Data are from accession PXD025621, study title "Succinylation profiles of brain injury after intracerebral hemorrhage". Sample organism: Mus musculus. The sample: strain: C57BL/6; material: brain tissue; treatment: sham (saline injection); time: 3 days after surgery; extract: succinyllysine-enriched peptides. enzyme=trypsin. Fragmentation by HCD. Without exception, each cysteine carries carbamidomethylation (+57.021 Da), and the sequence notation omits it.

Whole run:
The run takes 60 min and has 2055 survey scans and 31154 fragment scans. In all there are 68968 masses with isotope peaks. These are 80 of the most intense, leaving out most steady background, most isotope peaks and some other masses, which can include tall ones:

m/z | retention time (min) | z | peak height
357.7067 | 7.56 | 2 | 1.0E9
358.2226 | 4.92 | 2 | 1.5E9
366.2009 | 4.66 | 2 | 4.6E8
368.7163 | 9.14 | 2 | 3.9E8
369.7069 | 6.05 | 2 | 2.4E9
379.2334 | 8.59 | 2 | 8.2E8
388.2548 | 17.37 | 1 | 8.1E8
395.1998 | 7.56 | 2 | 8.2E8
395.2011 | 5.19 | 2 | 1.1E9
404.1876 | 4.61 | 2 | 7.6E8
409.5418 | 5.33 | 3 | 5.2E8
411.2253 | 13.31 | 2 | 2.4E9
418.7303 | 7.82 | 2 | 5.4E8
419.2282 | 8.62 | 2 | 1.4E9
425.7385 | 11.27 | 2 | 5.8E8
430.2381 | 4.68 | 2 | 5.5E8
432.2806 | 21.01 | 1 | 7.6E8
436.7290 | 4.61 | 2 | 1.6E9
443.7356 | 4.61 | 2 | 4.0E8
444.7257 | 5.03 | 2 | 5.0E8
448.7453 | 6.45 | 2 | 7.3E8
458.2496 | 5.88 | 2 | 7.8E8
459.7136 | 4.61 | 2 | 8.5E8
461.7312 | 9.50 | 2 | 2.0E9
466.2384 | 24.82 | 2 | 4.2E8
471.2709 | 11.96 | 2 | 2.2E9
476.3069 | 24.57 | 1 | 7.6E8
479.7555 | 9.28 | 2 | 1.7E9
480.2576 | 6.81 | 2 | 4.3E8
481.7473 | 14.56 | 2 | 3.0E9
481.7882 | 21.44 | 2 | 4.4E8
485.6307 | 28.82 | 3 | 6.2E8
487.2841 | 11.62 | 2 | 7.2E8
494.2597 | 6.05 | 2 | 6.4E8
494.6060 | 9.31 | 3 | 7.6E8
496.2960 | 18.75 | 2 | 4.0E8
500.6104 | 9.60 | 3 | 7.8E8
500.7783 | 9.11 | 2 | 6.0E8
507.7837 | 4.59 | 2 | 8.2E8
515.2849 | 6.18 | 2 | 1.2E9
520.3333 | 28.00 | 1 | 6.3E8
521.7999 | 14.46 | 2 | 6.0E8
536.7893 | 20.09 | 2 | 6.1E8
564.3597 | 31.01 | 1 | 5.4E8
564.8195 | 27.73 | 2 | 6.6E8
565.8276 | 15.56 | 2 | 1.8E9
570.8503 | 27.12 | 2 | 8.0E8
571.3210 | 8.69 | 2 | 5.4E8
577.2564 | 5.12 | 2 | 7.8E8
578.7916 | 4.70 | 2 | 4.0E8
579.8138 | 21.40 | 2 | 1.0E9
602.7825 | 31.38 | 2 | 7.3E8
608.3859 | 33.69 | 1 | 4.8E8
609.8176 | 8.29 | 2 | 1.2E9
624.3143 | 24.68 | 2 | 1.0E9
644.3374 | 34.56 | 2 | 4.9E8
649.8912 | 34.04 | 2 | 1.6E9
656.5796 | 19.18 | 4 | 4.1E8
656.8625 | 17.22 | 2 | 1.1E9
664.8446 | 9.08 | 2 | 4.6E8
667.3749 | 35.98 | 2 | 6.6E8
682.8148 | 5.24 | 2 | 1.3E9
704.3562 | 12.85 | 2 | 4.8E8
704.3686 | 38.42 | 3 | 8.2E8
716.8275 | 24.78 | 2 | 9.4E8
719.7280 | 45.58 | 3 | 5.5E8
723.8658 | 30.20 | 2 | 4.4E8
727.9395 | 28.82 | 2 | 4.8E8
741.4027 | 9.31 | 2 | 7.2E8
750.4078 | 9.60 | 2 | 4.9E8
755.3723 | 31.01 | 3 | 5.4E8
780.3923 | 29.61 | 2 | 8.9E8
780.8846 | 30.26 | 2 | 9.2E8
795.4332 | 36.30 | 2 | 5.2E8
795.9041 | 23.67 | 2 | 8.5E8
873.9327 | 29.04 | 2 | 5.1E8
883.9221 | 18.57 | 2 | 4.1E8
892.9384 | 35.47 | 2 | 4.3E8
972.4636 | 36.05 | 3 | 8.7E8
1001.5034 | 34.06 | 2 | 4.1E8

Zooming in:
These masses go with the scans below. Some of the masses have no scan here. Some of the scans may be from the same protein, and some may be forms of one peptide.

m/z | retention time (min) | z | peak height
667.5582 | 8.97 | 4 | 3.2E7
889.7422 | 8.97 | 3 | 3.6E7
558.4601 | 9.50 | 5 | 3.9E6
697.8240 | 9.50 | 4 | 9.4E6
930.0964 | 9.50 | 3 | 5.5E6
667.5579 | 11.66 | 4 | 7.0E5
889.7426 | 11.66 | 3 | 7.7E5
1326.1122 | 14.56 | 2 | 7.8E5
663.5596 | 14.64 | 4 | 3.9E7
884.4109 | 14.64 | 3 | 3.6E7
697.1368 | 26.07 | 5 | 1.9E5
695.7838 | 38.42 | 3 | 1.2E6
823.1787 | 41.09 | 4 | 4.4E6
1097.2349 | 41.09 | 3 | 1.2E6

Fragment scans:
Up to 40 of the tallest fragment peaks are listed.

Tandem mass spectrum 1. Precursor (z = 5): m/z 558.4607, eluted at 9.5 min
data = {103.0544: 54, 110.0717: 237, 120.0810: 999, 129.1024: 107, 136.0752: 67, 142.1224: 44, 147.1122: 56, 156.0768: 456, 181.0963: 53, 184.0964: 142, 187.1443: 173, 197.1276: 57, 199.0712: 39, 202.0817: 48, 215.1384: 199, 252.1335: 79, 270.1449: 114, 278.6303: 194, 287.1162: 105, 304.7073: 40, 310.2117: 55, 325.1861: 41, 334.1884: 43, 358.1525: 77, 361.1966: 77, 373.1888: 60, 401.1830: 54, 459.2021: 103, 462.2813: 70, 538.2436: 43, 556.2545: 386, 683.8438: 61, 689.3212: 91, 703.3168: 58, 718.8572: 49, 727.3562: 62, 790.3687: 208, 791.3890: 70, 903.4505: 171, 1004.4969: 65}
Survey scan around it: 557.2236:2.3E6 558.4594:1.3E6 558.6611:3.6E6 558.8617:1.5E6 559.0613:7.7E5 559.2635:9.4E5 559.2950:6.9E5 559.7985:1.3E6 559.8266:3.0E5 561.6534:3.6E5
Peak annotations: 110.0717 is immonium H; 120.0810 is immonium F; 156.0768 is y1; 197.1276 is int(PV); 202.0817 is int(SN); 252.1335 is int(PTA-18); 270.1449 is int(PTA); 278.6303 is y5^2; 287.1162 is y2; 334.1884 is int(PVH); 358.1525 is y3; 401.1830 is int(PTAM); 459.2021 is y4; 462.2813 is b4; 538.2436 is y5-18; 556.2545 is y5; 683.8438 is b11^2; 703.3168 is y6; 727.3562 is b12^2; 791.3890 is b13^2
Best candidate: KPVHPNDHVNK[Succinyl]SQSSNDTFPTAMH - tentative, 40%

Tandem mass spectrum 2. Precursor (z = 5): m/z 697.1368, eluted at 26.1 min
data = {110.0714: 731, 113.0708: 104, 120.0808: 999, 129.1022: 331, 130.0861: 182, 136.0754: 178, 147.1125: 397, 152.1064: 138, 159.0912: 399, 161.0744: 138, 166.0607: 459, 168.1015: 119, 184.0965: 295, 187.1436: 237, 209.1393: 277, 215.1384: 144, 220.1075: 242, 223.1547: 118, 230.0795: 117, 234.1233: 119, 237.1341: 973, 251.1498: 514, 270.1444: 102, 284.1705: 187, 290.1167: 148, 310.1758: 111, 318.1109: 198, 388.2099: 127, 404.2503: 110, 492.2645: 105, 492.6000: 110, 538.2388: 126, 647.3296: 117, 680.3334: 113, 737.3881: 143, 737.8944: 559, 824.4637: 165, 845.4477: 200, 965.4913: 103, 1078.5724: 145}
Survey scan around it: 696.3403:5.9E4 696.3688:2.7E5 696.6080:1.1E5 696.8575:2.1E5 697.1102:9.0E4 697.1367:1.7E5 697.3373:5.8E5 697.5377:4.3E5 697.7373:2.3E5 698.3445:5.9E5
Peak annotations: 110.0714 is immonium H; 120.0808 is immonium F; 129.1022 is y1-18; 130.0861 is y1-17; 147.1125 is y1; 209.1393 is a2; 223.1547 is int(HI-28); 237.1341 is b2; 251.1498 is int(HI); 270.1444 is int(PTA); 284.1705 is y2; 492.2645 is y14^3; 492.6000 is y14^3 13C; 680.3334 is y19^3; 737.8944 is y14^2; 824.4637 is y8
Best candidate: VHPNDHVNK[Succinyl]SQSSNDTFPTAMHIAAAVEVHK - tentative, 40%

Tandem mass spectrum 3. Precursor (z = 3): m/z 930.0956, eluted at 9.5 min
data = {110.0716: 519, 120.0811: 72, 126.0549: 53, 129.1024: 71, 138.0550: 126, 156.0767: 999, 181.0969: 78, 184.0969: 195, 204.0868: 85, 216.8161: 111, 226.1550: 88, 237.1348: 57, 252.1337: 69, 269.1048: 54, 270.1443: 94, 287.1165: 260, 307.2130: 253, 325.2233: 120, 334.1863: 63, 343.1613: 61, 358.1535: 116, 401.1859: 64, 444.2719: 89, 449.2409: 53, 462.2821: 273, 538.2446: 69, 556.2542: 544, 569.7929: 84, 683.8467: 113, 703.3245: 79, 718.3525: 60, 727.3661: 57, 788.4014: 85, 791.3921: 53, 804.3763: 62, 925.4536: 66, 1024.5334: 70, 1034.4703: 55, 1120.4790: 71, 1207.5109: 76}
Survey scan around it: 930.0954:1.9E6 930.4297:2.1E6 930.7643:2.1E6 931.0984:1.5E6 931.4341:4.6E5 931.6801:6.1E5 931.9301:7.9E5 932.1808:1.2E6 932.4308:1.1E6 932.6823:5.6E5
Peak annotations: 110.0716 is immonium H; 120.0811 is immonium F; 156.0767 is y1; 226.1550 is b2; 237.1348 is int(VH); 252.1337 is int(PTA-18); 269.1048 is y2-18; 270.1443 is int(PTA); 287.1165 is y2; 307.2130 is b3-18; 325.2233 is b3; 334.1863 is int(PVH); 343.1613 is y6-18^2; 358.1535 is y3; 401.1859 is int(PTAM); 444.2719 is b4-18; 462.2821 is b4; 538.2446 is y5-18; 556.2542 is y5; 569.7929 is b10^2; 683.8467 is b11^2; 703.3245 is y6; 718.3525 is b12-18^2; 727.3661 is b12^2; 788.4014 is b7; 791.3921 is b13^2; 804.3763 is y7; 925.4536 is b8; 1024.5334 is b9; 1034.4703 is b18-18^2; 1120.4790 is y10; 1207.5109 is y11
Best candidate: KPVHPNDHVNK[Succinyl]SQSSNDTFPTAMH - good, 90%

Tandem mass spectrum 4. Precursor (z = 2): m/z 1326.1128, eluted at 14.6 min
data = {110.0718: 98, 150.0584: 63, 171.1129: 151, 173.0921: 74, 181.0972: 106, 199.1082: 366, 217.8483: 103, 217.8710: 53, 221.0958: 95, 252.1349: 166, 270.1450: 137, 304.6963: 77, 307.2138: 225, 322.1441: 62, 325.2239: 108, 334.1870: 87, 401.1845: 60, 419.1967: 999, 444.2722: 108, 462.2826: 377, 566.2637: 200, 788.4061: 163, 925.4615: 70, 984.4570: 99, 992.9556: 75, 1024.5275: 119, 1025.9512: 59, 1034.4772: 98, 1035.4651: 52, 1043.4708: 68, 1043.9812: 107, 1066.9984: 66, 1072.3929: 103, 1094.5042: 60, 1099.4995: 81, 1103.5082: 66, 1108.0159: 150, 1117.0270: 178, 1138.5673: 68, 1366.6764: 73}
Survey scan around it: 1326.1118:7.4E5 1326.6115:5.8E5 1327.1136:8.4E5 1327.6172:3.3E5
Compared with scan 3, the neutral mass is about 137.05 Da lighter. Shared peaks include scan 3's b3, b4, b7, b8 and b9. Shifted by that mass: that scan's y2 to 150.0584 (y1 here), y3 to 221.0958 (y2 here), y5 to 419.1967 (y4 here), y6 to 566.2637 (y5 here).
Peak annotations: 110.0718 is immonium H; 150.0584 is y1; 171.1129 is int(PT-28); 173.0921 is int(TA); 181.0972 is int(PT-18); 199.1082 is int(PT); 221.0958 is y2; 252.1349 is int(PTA-18); 270.1450 is int(PTA); 307.2138 is b3-18; 322.1441 is y3; 325.2239 is b3; 334.1870 is int(PVH); 401.1845 is y4-18; 419.1967 is y4; 444.2722 is b4-18; 462.2826 is b4; 566.2637 is y5; 788.4061 is b7; 925.4615 is b8; 984.4570 is b17-17^2; 992.9556 is b17^2; 1024.5275 is b9; 1034.4772 is b18-18^2; 1043.4708 is b18^2; 1043.9812 is b18^2 13C; 1108.0159 is b19-18^2; 1117.0270 is b19^2; 1138.5673 is b10; 1366.6764 is b11
Best candidate: KPVHPNDHVNK[Succinyl]SQSSNDTFPTAM - good, 90%

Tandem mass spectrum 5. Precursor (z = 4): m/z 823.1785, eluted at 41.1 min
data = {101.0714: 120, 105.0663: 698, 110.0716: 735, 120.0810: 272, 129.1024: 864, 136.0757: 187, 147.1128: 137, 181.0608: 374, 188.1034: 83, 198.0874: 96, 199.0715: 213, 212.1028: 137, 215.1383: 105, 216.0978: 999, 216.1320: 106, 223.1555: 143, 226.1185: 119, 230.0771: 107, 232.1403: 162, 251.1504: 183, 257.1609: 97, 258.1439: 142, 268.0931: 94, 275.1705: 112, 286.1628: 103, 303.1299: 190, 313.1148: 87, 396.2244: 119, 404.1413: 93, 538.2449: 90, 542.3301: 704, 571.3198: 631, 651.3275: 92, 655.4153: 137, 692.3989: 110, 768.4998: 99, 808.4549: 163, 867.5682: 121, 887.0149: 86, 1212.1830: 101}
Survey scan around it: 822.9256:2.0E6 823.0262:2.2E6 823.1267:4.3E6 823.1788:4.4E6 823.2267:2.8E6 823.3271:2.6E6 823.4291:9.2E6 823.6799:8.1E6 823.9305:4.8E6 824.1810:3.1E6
Peak annotations: 101.0714 is immonium Q; 110.0716 is immonium H; 120.0810 is immonium F; 129.1024 is y1-18; 147.1128 is y1; 188.1034 is a2; 198.0874 is b2-18; 199.0715 is b2-17; 216.0978 is b2; 223.1555 is int(HI-28); 230.0771 is int(ND); 251.1504 is int(HI); 257.1609 is y2-18; 258.1439 is y2-17; 275.1705 is y2; 303.1299 is b3; 396.2244 is int(PGLQ); 404.1413 is int(SSND); 538.2449 is int(PTAMH); 542.3301 is y5; 651.3275 is int(PTAMHI); 655.4153 is y6; 768.4998 is y7; 808.4549 is y22^3; 867.5682 is y8; 887.0149 is y16^2; 1212.1830 is y22^2
Best candidate: SQSSNDTFPTAMHIAAAVEVHK[Succinyl]VLLPGLQK - good, 90%

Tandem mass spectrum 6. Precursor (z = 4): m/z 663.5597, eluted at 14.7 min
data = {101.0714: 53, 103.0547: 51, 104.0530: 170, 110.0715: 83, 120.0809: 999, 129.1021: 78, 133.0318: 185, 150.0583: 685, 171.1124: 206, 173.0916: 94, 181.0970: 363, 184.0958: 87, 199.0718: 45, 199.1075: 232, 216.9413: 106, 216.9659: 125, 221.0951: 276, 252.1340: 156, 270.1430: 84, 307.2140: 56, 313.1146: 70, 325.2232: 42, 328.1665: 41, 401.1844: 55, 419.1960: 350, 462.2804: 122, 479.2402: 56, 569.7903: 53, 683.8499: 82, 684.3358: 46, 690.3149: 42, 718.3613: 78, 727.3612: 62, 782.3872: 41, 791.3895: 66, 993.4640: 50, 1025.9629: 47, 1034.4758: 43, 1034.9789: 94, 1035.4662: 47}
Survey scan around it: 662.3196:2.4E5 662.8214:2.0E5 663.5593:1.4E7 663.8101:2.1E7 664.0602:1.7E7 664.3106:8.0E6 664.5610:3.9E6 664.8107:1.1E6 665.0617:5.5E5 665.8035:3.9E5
Peak annotations: 101.0714 is immonium Q; 104.0530 is immonium M; 110.0715 is immonium H; 120.0809 is immonium F; 150.0583 is y1; 171.1124 is int(PT-28); 173.0916 is int(TA); 181.0970 is int(PT-18); 199.1075 is int(PT); 221.0951 is y2; 252.1340 is int(PTA-18); 270.1430 is int(PTA); 307.2140 is b3-18; 325.2232 is b3; 401.1844 is y4-18; 419.1960 is y4; 462.2804 is b4; 569.7903 is b10^2; 683.8499 is b11^2; 718.3613 is b12-18^2; 727.3612 is b12^2; 782.3872 is b13-18^2; 791.3895 is b13^2; 1034.4758 is b18-18^2; 1034.9789 is b18-18^2 13C
Best candidate: KPVHPNDHVNK[Succinyl]SQSSNDTFPTAM - tentative, 40%

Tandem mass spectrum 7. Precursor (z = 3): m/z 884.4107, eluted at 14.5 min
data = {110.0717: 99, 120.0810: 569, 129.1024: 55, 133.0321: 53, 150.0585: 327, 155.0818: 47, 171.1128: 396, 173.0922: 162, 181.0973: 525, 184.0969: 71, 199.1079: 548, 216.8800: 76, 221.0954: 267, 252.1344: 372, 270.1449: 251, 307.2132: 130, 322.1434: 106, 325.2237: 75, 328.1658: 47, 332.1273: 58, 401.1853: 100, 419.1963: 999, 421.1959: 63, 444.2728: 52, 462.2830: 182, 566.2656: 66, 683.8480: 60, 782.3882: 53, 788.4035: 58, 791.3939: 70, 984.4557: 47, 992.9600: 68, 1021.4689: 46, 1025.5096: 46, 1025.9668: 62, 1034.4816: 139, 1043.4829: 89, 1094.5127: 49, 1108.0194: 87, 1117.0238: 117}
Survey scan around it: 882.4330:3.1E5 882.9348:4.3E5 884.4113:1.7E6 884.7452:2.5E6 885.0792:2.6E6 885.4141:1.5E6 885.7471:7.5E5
Same neutral mass as scan 4, in a different charge state and at about the same time. Shared peaks include scan 4's b17^2, b18^2, b19^2, y1, y2, y3, y4 and y5.
Peak annotations: 110.0717 is immonium H; 120.0810 is immonium F; 150.0585 is y1; 155.0818 is int(TA-18); 171.1128 is int(PT-28); 173.0922 is int(TA); 181.0973 is int(PT-18); 199.1079 is int(PT); 221.0954 is y2; 252.1344 is int(PTA-18); 270.1449 is int(PTA); 307.2132 is b3-18; 322.1434 is y3; 325.2237 is b3; 401.1853 is y4-18; 419.1963 is y4; 444.2728 is b4-18; 462.2830 is b4; 566.2656 is y5; 683.8480 is b11^2; 782.3882 is b13-18^2; 788.4035 is b7; 791.3939 is b13^2; 984.4557 is b17-17^2; 992.9600 is b17^2; 1034.4816 is b18-18^2; 1043.4829 is b18^2; 1108.0194 is b19-18^2; 1117.0238 is b19^2
Best candidate: KPVHPNDHVNK[Succinyl]SQSSNDTFPTAM - good, 90%

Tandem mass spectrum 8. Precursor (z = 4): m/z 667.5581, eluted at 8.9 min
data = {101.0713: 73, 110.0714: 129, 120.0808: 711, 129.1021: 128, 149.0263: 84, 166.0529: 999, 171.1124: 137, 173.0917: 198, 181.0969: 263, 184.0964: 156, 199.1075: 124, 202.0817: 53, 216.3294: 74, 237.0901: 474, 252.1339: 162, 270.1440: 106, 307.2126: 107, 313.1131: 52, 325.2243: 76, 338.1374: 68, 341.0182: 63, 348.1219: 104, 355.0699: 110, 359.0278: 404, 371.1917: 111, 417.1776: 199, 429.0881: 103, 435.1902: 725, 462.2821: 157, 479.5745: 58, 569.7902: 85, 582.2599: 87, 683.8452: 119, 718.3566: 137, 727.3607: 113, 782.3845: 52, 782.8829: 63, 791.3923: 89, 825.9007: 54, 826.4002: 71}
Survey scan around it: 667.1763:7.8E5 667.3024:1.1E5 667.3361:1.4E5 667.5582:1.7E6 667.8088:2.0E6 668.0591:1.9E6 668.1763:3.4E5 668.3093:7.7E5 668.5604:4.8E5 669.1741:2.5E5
Relative to scan 4, this peptide measures about 15.99 Da heavier. Recurring here: scan 4's b3 and b4. Shifted by that mass: scan 4's y1 to 166.0529, y2 to 237.0901, y3 to 338.1374, y4 to 435.1902, y5 to 582.2599.
Peak annotations: 101.0713 is immonium Q; 110.0714 is immonium H; 120.0808 is immonium F; 166.0529 is y1; 171.1124 is int(PT-28); 173.0917 is y2-64; 181.0969 is int(PT-18); 199.1075 is int(PT); 202.0817 is int(SN); 237.0901 is y2; 252.1339 is int(PTA-18); 270.1440 is int(PTA); 307.2126 is b3-18; 325.2243 is b3; 338.1374 is y3; 371.1917 is y4-64; 417.1776 is y4-18; 435.1902 is y4; 462.2821 is b4; 569.7902 is b10^2; 582.2599 is y5; 683.8452 is b11^2; 718.3566 is b12-18^2; 727.3607 is b12^2; 782.3845 is b13-18^2; 782.8829 is b13-17^2; 791.3923 is b13^2; 825.9007 is b14-18^2; 826.4002 is b14-17^2
Best candidate: KPVHPNDHVNK[Succinyl]SQSSNDTFPTAM[Oxidation] - good, 90%

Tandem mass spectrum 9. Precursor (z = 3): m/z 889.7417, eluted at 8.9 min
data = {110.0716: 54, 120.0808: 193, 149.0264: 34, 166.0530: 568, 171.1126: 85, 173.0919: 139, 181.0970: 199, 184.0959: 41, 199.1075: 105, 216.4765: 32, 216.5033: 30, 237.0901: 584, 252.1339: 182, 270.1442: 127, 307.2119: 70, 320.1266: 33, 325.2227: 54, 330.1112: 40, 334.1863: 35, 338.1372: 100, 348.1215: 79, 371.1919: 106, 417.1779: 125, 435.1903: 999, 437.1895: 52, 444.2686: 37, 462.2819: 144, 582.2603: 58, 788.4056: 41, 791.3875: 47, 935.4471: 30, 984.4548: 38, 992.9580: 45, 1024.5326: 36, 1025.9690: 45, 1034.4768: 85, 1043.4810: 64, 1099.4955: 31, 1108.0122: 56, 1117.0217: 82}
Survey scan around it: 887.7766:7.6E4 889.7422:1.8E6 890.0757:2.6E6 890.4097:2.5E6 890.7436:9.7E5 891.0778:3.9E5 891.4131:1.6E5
The same neutral mass as scan 8, in a different charge state and at about the same time. The peaks in common include that scan's b3, b4, b13^2, y1, y2, y3, y4 and y5.
Peak annotations: 110.0716 is immonium H; 120.0808 is immonium F; 166.0530 is y1; 171.1126 is int(PT-28); 173.0919 is y2-64; 181.0970 is int(PT-18); 199.1075 is int(PT); 237.0901 is y2; 252.1339 is int(PTA-18); 270.1442 is int(PTA); 307.2119 is b3-18; 320.1266 is y3-18; 325.2227 is b3; 334.1863 is int(PVH); 338.1372 is y3; 371.1919 is y4-64; 417.1779 is y4-18; 435.1903 is y4; 444.2686 is b4-18; 462.2819 is b4; 582.2603 is y5; 788.4056 is b7; 791.3875 is b13^2; 935.4471 is b16^2; 992.9580 is b17^2; 1024.5326 is b9; 1034.4768 is b18-18^2; 1043.4810 is b18^2; 1108.0122 is b19-18^2; 1117.0217 is b19^2
Best candidate: KPVHPNDHVNK[Succinyl]SQSSNDTFPTAM[Oxidation] - good, 90%

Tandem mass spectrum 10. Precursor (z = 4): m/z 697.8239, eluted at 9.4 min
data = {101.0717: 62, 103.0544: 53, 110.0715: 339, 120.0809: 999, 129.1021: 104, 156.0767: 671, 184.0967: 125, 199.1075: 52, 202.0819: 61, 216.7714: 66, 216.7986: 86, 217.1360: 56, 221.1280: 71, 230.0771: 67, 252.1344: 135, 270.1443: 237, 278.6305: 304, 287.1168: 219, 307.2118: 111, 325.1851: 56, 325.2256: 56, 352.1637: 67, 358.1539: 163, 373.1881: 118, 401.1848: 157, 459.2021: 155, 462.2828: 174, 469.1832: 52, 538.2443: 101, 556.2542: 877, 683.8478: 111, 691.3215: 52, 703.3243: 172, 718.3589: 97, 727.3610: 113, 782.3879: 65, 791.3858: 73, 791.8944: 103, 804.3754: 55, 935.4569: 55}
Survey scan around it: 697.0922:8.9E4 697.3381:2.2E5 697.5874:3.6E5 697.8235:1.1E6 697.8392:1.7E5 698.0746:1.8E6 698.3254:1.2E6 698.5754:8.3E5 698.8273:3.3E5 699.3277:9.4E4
The same neutral mass as scan 3, in a different charge state and at about the same time. Recurring here: that scan's b12^2, b13^2, y1, y2, y3, y5, y6 and y7.
Peak annotations: 101.0717 is immonium Q; 110.0715 is immonium H; 120.0809 is immonium F; 156.0767 is y1; 199.1075 is int(PT); 202.0819 is int(SN); 230.0771 is int(ND); 252.1344 is int(PTA-18); 270.1443 is int(PTA); 278.6305 is y5^2; 287.1168 is y2; 307.2118 is b3-18; 325.2256 is b3; 352.1637 is y6^2; 358.1539 is y3; 401.1848 is int(PTAM); 459.2021 is y4; 462.2828 is b4; 538.2443 is y5-18; 556.2542 is y5; 683.8478 is b11^2; 703.3243 is y6; 718.3589 is b12-18^2; 727.3610 is b12^2; 782.3879 is b13-18^2; 791.3858 is b13^2; 791.8944 is b13^2 13C; 804.3754 is y7; 935.4569 is b16^2
Best candidate: KPVHPNDHVNK[Succinyl]SQSSNDTFPTAMH - good, 90%

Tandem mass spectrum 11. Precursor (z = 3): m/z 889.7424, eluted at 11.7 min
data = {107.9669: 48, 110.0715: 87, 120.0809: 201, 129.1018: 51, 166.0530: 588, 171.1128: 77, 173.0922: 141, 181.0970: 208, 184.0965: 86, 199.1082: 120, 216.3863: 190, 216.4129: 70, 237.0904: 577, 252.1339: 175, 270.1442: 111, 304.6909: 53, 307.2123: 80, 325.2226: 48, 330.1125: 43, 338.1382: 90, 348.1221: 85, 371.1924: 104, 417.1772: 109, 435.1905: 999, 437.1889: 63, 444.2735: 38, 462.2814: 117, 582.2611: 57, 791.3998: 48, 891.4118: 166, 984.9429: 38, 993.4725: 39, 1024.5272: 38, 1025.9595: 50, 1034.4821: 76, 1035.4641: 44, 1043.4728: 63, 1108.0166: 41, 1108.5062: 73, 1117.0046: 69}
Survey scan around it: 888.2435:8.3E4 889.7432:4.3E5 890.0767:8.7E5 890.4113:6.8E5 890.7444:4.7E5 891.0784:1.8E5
Peak annotations: 110.0715 is immonium H; 120.0809 is immonium F; 166.0530 is y1; 171.1128 is int(PT-28); 173.0922 is y2-64; 181.0970 is int(PT-18); 199.1082 is int(PT); 237.0904 is y2; 252.1339 is int(PTA-18); 270.1442 is int(PTA); 307.2123 is b3-18; 325.2226 is b3; 338.1382 is y3; 371.1924 is y4-64; 417.1772 is y4-18; 435.1905 is y4; 444.2735 is b4-18; 462.2814 is b4; 582.2611 is y5; 791.3998 is b13^2; 1024.5272 is b9; 1034.4821 is b18-18^2; 1043.4728 is b18^2; 1108.0166 is b19-18^2; 1108.5062 is b19-17^2; 1117.0046 is b19^2
Best candidate: KPVHPNDHVNK[Succinyl]SQSSNDTFPTAM[Oxidation] - tentative, 40%

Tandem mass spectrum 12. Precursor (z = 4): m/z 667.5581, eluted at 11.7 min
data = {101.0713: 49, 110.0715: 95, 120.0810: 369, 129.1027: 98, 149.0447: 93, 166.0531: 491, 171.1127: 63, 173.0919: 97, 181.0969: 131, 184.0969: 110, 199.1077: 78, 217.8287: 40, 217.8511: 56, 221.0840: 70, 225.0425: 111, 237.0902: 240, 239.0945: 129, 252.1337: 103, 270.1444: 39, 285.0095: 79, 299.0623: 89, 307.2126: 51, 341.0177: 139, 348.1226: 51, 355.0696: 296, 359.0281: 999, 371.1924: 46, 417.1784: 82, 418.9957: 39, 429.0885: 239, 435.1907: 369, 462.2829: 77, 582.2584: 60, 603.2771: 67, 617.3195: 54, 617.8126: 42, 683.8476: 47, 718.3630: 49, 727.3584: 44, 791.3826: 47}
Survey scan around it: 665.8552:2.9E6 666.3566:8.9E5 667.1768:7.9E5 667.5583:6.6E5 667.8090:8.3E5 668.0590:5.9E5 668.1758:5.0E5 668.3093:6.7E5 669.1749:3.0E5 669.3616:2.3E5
Peak annotations: 101.0713 is immonium Q; 110.0715 is immonium H; 120.0810 is immonium F; 166.0531 is y1; 173.0919 is y2-64; 237.0902 is y2; 252.1337 is int(PTA-18); 270.1444 is int(PTA); 307.2126 is b3-18; 371.1924 is y4-64; 417.1784 is y4-18; 435.1907 is y4; 462.2829 is b4; 582.2584 is y5; 683.8476 is b11^2; 718.3630 is b12-18^2; 727.3584 is b12^2
Best candidate: KPVHPNDHVNK[Succinyl]SQSSNDTFPTAM[Oxidation] - tentative, 40%

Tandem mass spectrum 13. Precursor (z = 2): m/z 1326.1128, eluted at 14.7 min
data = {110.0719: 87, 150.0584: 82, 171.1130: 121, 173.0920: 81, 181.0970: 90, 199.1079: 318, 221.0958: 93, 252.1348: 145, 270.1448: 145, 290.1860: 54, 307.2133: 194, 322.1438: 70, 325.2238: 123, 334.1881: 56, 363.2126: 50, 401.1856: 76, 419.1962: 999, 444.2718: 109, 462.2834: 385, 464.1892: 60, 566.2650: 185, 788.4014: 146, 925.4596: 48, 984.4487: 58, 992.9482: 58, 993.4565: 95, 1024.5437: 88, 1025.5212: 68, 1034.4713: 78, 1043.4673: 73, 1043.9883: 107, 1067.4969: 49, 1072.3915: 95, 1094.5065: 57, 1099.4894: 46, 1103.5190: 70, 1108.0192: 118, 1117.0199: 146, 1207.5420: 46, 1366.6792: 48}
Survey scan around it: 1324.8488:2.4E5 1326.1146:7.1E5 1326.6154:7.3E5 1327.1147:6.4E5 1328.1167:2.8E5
Same precursor as scan 4 and at about the same time. Recurring here: that scan's b9, b11, b19^2, y1, y2, y3, y4 and y5.
Peak annotations: 110.0719 is immonium H; 150.0584 is y1; 171.1130 is int(PT-28); 173.0920 is int(TA); 181.0970 is int(PT-18); 199.1079 is int(PT); 221.0958 is y2; 252.1348 is int(PTA-18); 270.1448 is int(PTA); 307.2133 is b3-18; 322.1438 is y3; 325.2238 is b3; 334.1881 is int(PVH); 401.1856 is y4-18; 419.1962 is y4; 444.2718 is b4-18; 462.2834 is b4; 464.1892 is int(HPND); 566.2650 is y5; 788.4014 is b7; 925.4596 is b8; 984.4487 is b17-17^2; 1024.5437 is b9; 1034.4713 is b18-18^2; 1108.0192 is b19-18^2; 1117.0199 is b19^2; 1366.6792 is b11
Best candidate: KPVHPNDHVNK[Succinyl]SQSSNDTFPTAM - good, 90%

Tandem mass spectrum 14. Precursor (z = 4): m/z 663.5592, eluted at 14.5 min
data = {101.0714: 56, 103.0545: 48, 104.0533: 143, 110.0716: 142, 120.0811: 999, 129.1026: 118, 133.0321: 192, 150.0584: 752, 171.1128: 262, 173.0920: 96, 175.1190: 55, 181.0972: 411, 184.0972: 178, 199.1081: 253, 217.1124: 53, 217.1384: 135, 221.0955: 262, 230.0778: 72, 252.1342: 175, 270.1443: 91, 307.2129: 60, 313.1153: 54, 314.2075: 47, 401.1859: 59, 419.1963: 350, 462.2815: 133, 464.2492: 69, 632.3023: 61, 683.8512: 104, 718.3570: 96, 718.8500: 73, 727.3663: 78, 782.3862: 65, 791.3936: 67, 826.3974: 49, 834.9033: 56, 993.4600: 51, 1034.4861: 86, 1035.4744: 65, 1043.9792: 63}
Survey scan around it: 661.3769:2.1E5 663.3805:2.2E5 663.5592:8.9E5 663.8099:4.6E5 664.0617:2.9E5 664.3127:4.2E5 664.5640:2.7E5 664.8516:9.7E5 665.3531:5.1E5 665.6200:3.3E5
Peak annotations: 101.0714 is immonium Q; 104.0533 is immonium M; 110.0716 is immonium H; 120.0811 is immonium F; 150.0584 is y1; 171.1128 is int(PT-28); 173.0920 is int(TA); 181.0972 is int(PT-18); 199.1081 is int(PT); 221.0955 is y2; 230.0778 is int(ND); 252.1342 is int(PTA-18); 270.1443 is int(PTA); 307.2129 is b3-18; 401.1859 is y4-18; 419.1963 is y4; 462.2815 is b4; 683.8512 is b11^2; 718.3570 is b12-18^2; 718.8500 is b12-17^2; 727.3663 is b12^2; 782.3862 is b13-18^2; 791.3936 is b13^2; 826.3974 is b14-17^2; 834.9033 is b14^2; 1034.4861 is b18-18^2
Best candidate: KPVHPNDHVNK[Succinyl]SQSSNDTFPTAM - tentative, 40%

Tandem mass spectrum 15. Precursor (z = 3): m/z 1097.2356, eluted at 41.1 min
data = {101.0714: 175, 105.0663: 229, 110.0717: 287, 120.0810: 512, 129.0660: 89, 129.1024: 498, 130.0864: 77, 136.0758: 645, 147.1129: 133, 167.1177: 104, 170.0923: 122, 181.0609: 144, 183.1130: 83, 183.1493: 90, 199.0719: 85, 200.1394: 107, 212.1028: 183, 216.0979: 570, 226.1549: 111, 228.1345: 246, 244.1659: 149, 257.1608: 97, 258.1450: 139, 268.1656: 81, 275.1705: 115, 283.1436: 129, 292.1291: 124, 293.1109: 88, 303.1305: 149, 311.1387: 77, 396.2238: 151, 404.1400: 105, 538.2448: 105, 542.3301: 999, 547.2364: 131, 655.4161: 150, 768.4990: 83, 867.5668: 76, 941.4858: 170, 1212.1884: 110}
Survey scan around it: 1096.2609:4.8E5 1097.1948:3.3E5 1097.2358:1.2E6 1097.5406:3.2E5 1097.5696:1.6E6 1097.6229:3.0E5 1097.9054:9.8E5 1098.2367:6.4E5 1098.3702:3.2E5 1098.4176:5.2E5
The same neutral mass as scan 5, at another charge and at about the same time. Recurring here: scan 5's b3, y1, y2, y5, y6, y7, y8 and y22^2.
Peak annotations: 101.0714 is immonium Q; 110.0717 is immonium H; 120.0810 is immonium F; 129.1024 is y1-18; 130.0864 is y1-17; 147.1129 is y1; 199.0719 is b2-17; 216.0979 is b2; 257.1608 is y2-18; 258.1450 is y2-17; 268.1656 is int(LPG); 275.1705 is y2; 303.1305 is b3; 396.2238 is int(PGLQ); 404.1400 is int(SSND); 538.2448 is int(PTAMH); 542.3301 is y5; 655.4161 is y6; 768.4990 is y7; 867.5668 is y8; 1212.1884 is y22^2
Best candidate: SQSSNDTFPTAMHIAAAVEVHK[Succinyl]VLLPGLQK - good, 90%

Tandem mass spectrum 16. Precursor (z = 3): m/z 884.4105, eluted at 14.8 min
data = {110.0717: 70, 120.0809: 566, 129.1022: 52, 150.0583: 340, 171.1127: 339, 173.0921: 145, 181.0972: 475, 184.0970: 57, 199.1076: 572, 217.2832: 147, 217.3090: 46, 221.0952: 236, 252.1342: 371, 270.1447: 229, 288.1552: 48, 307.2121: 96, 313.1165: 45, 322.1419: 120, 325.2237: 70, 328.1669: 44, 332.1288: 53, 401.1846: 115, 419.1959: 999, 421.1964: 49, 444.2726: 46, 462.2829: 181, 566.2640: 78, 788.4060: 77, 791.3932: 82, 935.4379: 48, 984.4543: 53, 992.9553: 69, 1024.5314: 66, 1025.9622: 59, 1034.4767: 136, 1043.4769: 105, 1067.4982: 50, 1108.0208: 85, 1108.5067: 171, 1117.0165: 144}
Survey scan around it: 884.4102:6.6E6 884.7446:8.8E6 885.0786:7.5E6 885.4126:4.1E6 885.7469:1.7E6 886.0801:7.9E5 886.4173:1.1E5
The same precursor as scan 7 and at about the same time. Recurring here: that scan's b17^2, b18^2, b19^2, y1, y2, y3, y4 and y5.
Peak annotations: 110.0717 is immonium H; 120.0809 is immonium F; 150.0583 is y1; 171.1127 is int(PT-28); 173.0921 is int(TA); 181.0972 is int(PT-18); 199.1076 is int(PT); 221.0952 is y2; 252.1342 is int(PTA-18); 270.1447 is int(PTA); 307.2121 is b3-18; 322.1419 is y3; 325.2237 is b3; 401.1846 is y4-18; 419.1959 is y4; 444.2726 is b4-18; 462.2829 is b4; 566.2640 is y5; 788.4060 is b7; 791.3932 is b13^2; 935.4379 is b16^2; 984.4543 is b17-17^2; 992.9553 is b17^2; 1024.5314 is b9; 1034.4767 is b18-18^2; 1043.4769 is b18^2; 1108.0208 is b19-18^2; 1108.5067 is b19-17^2; 1117.0165 is b19^2
Best candidate: KPVHPNDHVNK[Succinyl]SQSSNDTFPTAM - good, 90%

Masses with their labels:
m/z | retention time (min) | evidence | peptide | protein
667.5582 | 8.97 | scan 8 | KPVHPNDHVNK[Succinyl]SQSSNDTFPTAM[Oxidation] | Fh
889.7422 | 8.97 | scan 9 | KPVHPNDHVNK[Succinyl]SQSSNDTFPTAM[Oxidation] | Fh
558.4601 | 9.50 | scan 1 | KPVHPNDHVNK[Succinyl]SQSSNDTFPTAMH (only a guess) | Fh, if the peptide is right
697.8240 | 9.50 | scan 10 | KPVHPNDHVNK[Succinyl]SQSSNDTFPTAMH | Fh
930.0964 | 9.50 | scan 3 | KPVHPNDHVNK[Succinyl]SQSSNDTFPTAMH | Fh
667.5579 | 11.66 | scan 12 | KPVHPNDHVNK[Succinyl]SQSSNDTFPTAM[Oxidation] (only a guess) | Fh, if the peptide is right
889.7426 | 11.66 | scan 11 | KPVHPNDHVNK[Succinyl]SQSSNDTFPTAM[Oxidation] (only a guess) | Fh, if the peptide is right
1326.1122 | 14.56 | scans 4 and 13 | KPVHPNDHVNK[Succinyl]SQSSNDTFPTAM | Fh
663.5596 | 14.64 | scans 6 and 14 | KPVHPNDHVNK[Succinyl]SQSSNDTFPTAM (only a guess) | Fh, if the peptide is right
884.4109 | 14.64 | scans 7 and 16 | KPVHPNDHVNK[Succinyl]SQSSNDTFPTAM | Fh
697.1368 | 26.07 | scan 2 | VHPNDHVNK[Succinyl]SQSSNDTFPTAMHIAAAVEVHK (only a guess) | Fh, if the peptide is right
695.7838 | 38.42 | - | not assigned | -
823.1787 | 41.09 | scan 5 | SQSSNDTFPTAMHIAAAVEVHK[Succinyl]VLLPGLQK | Fh
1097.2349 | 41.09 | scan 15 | SQSSNDTFPTAMHIAAAVEVHK[Succinyl]VLLPGLQK | Fh

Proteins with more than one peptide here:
- Scans 3, 4, 5, 7, 8, 9, 10, 13, 15 and 16: 3 peptides of Fumarate hydratase, mitochondrial (Fh, P97807). These scans cover residues 170-210 of its 507 residues. Scans 1, 2, 6, 11, 12 and 14 may belong here too.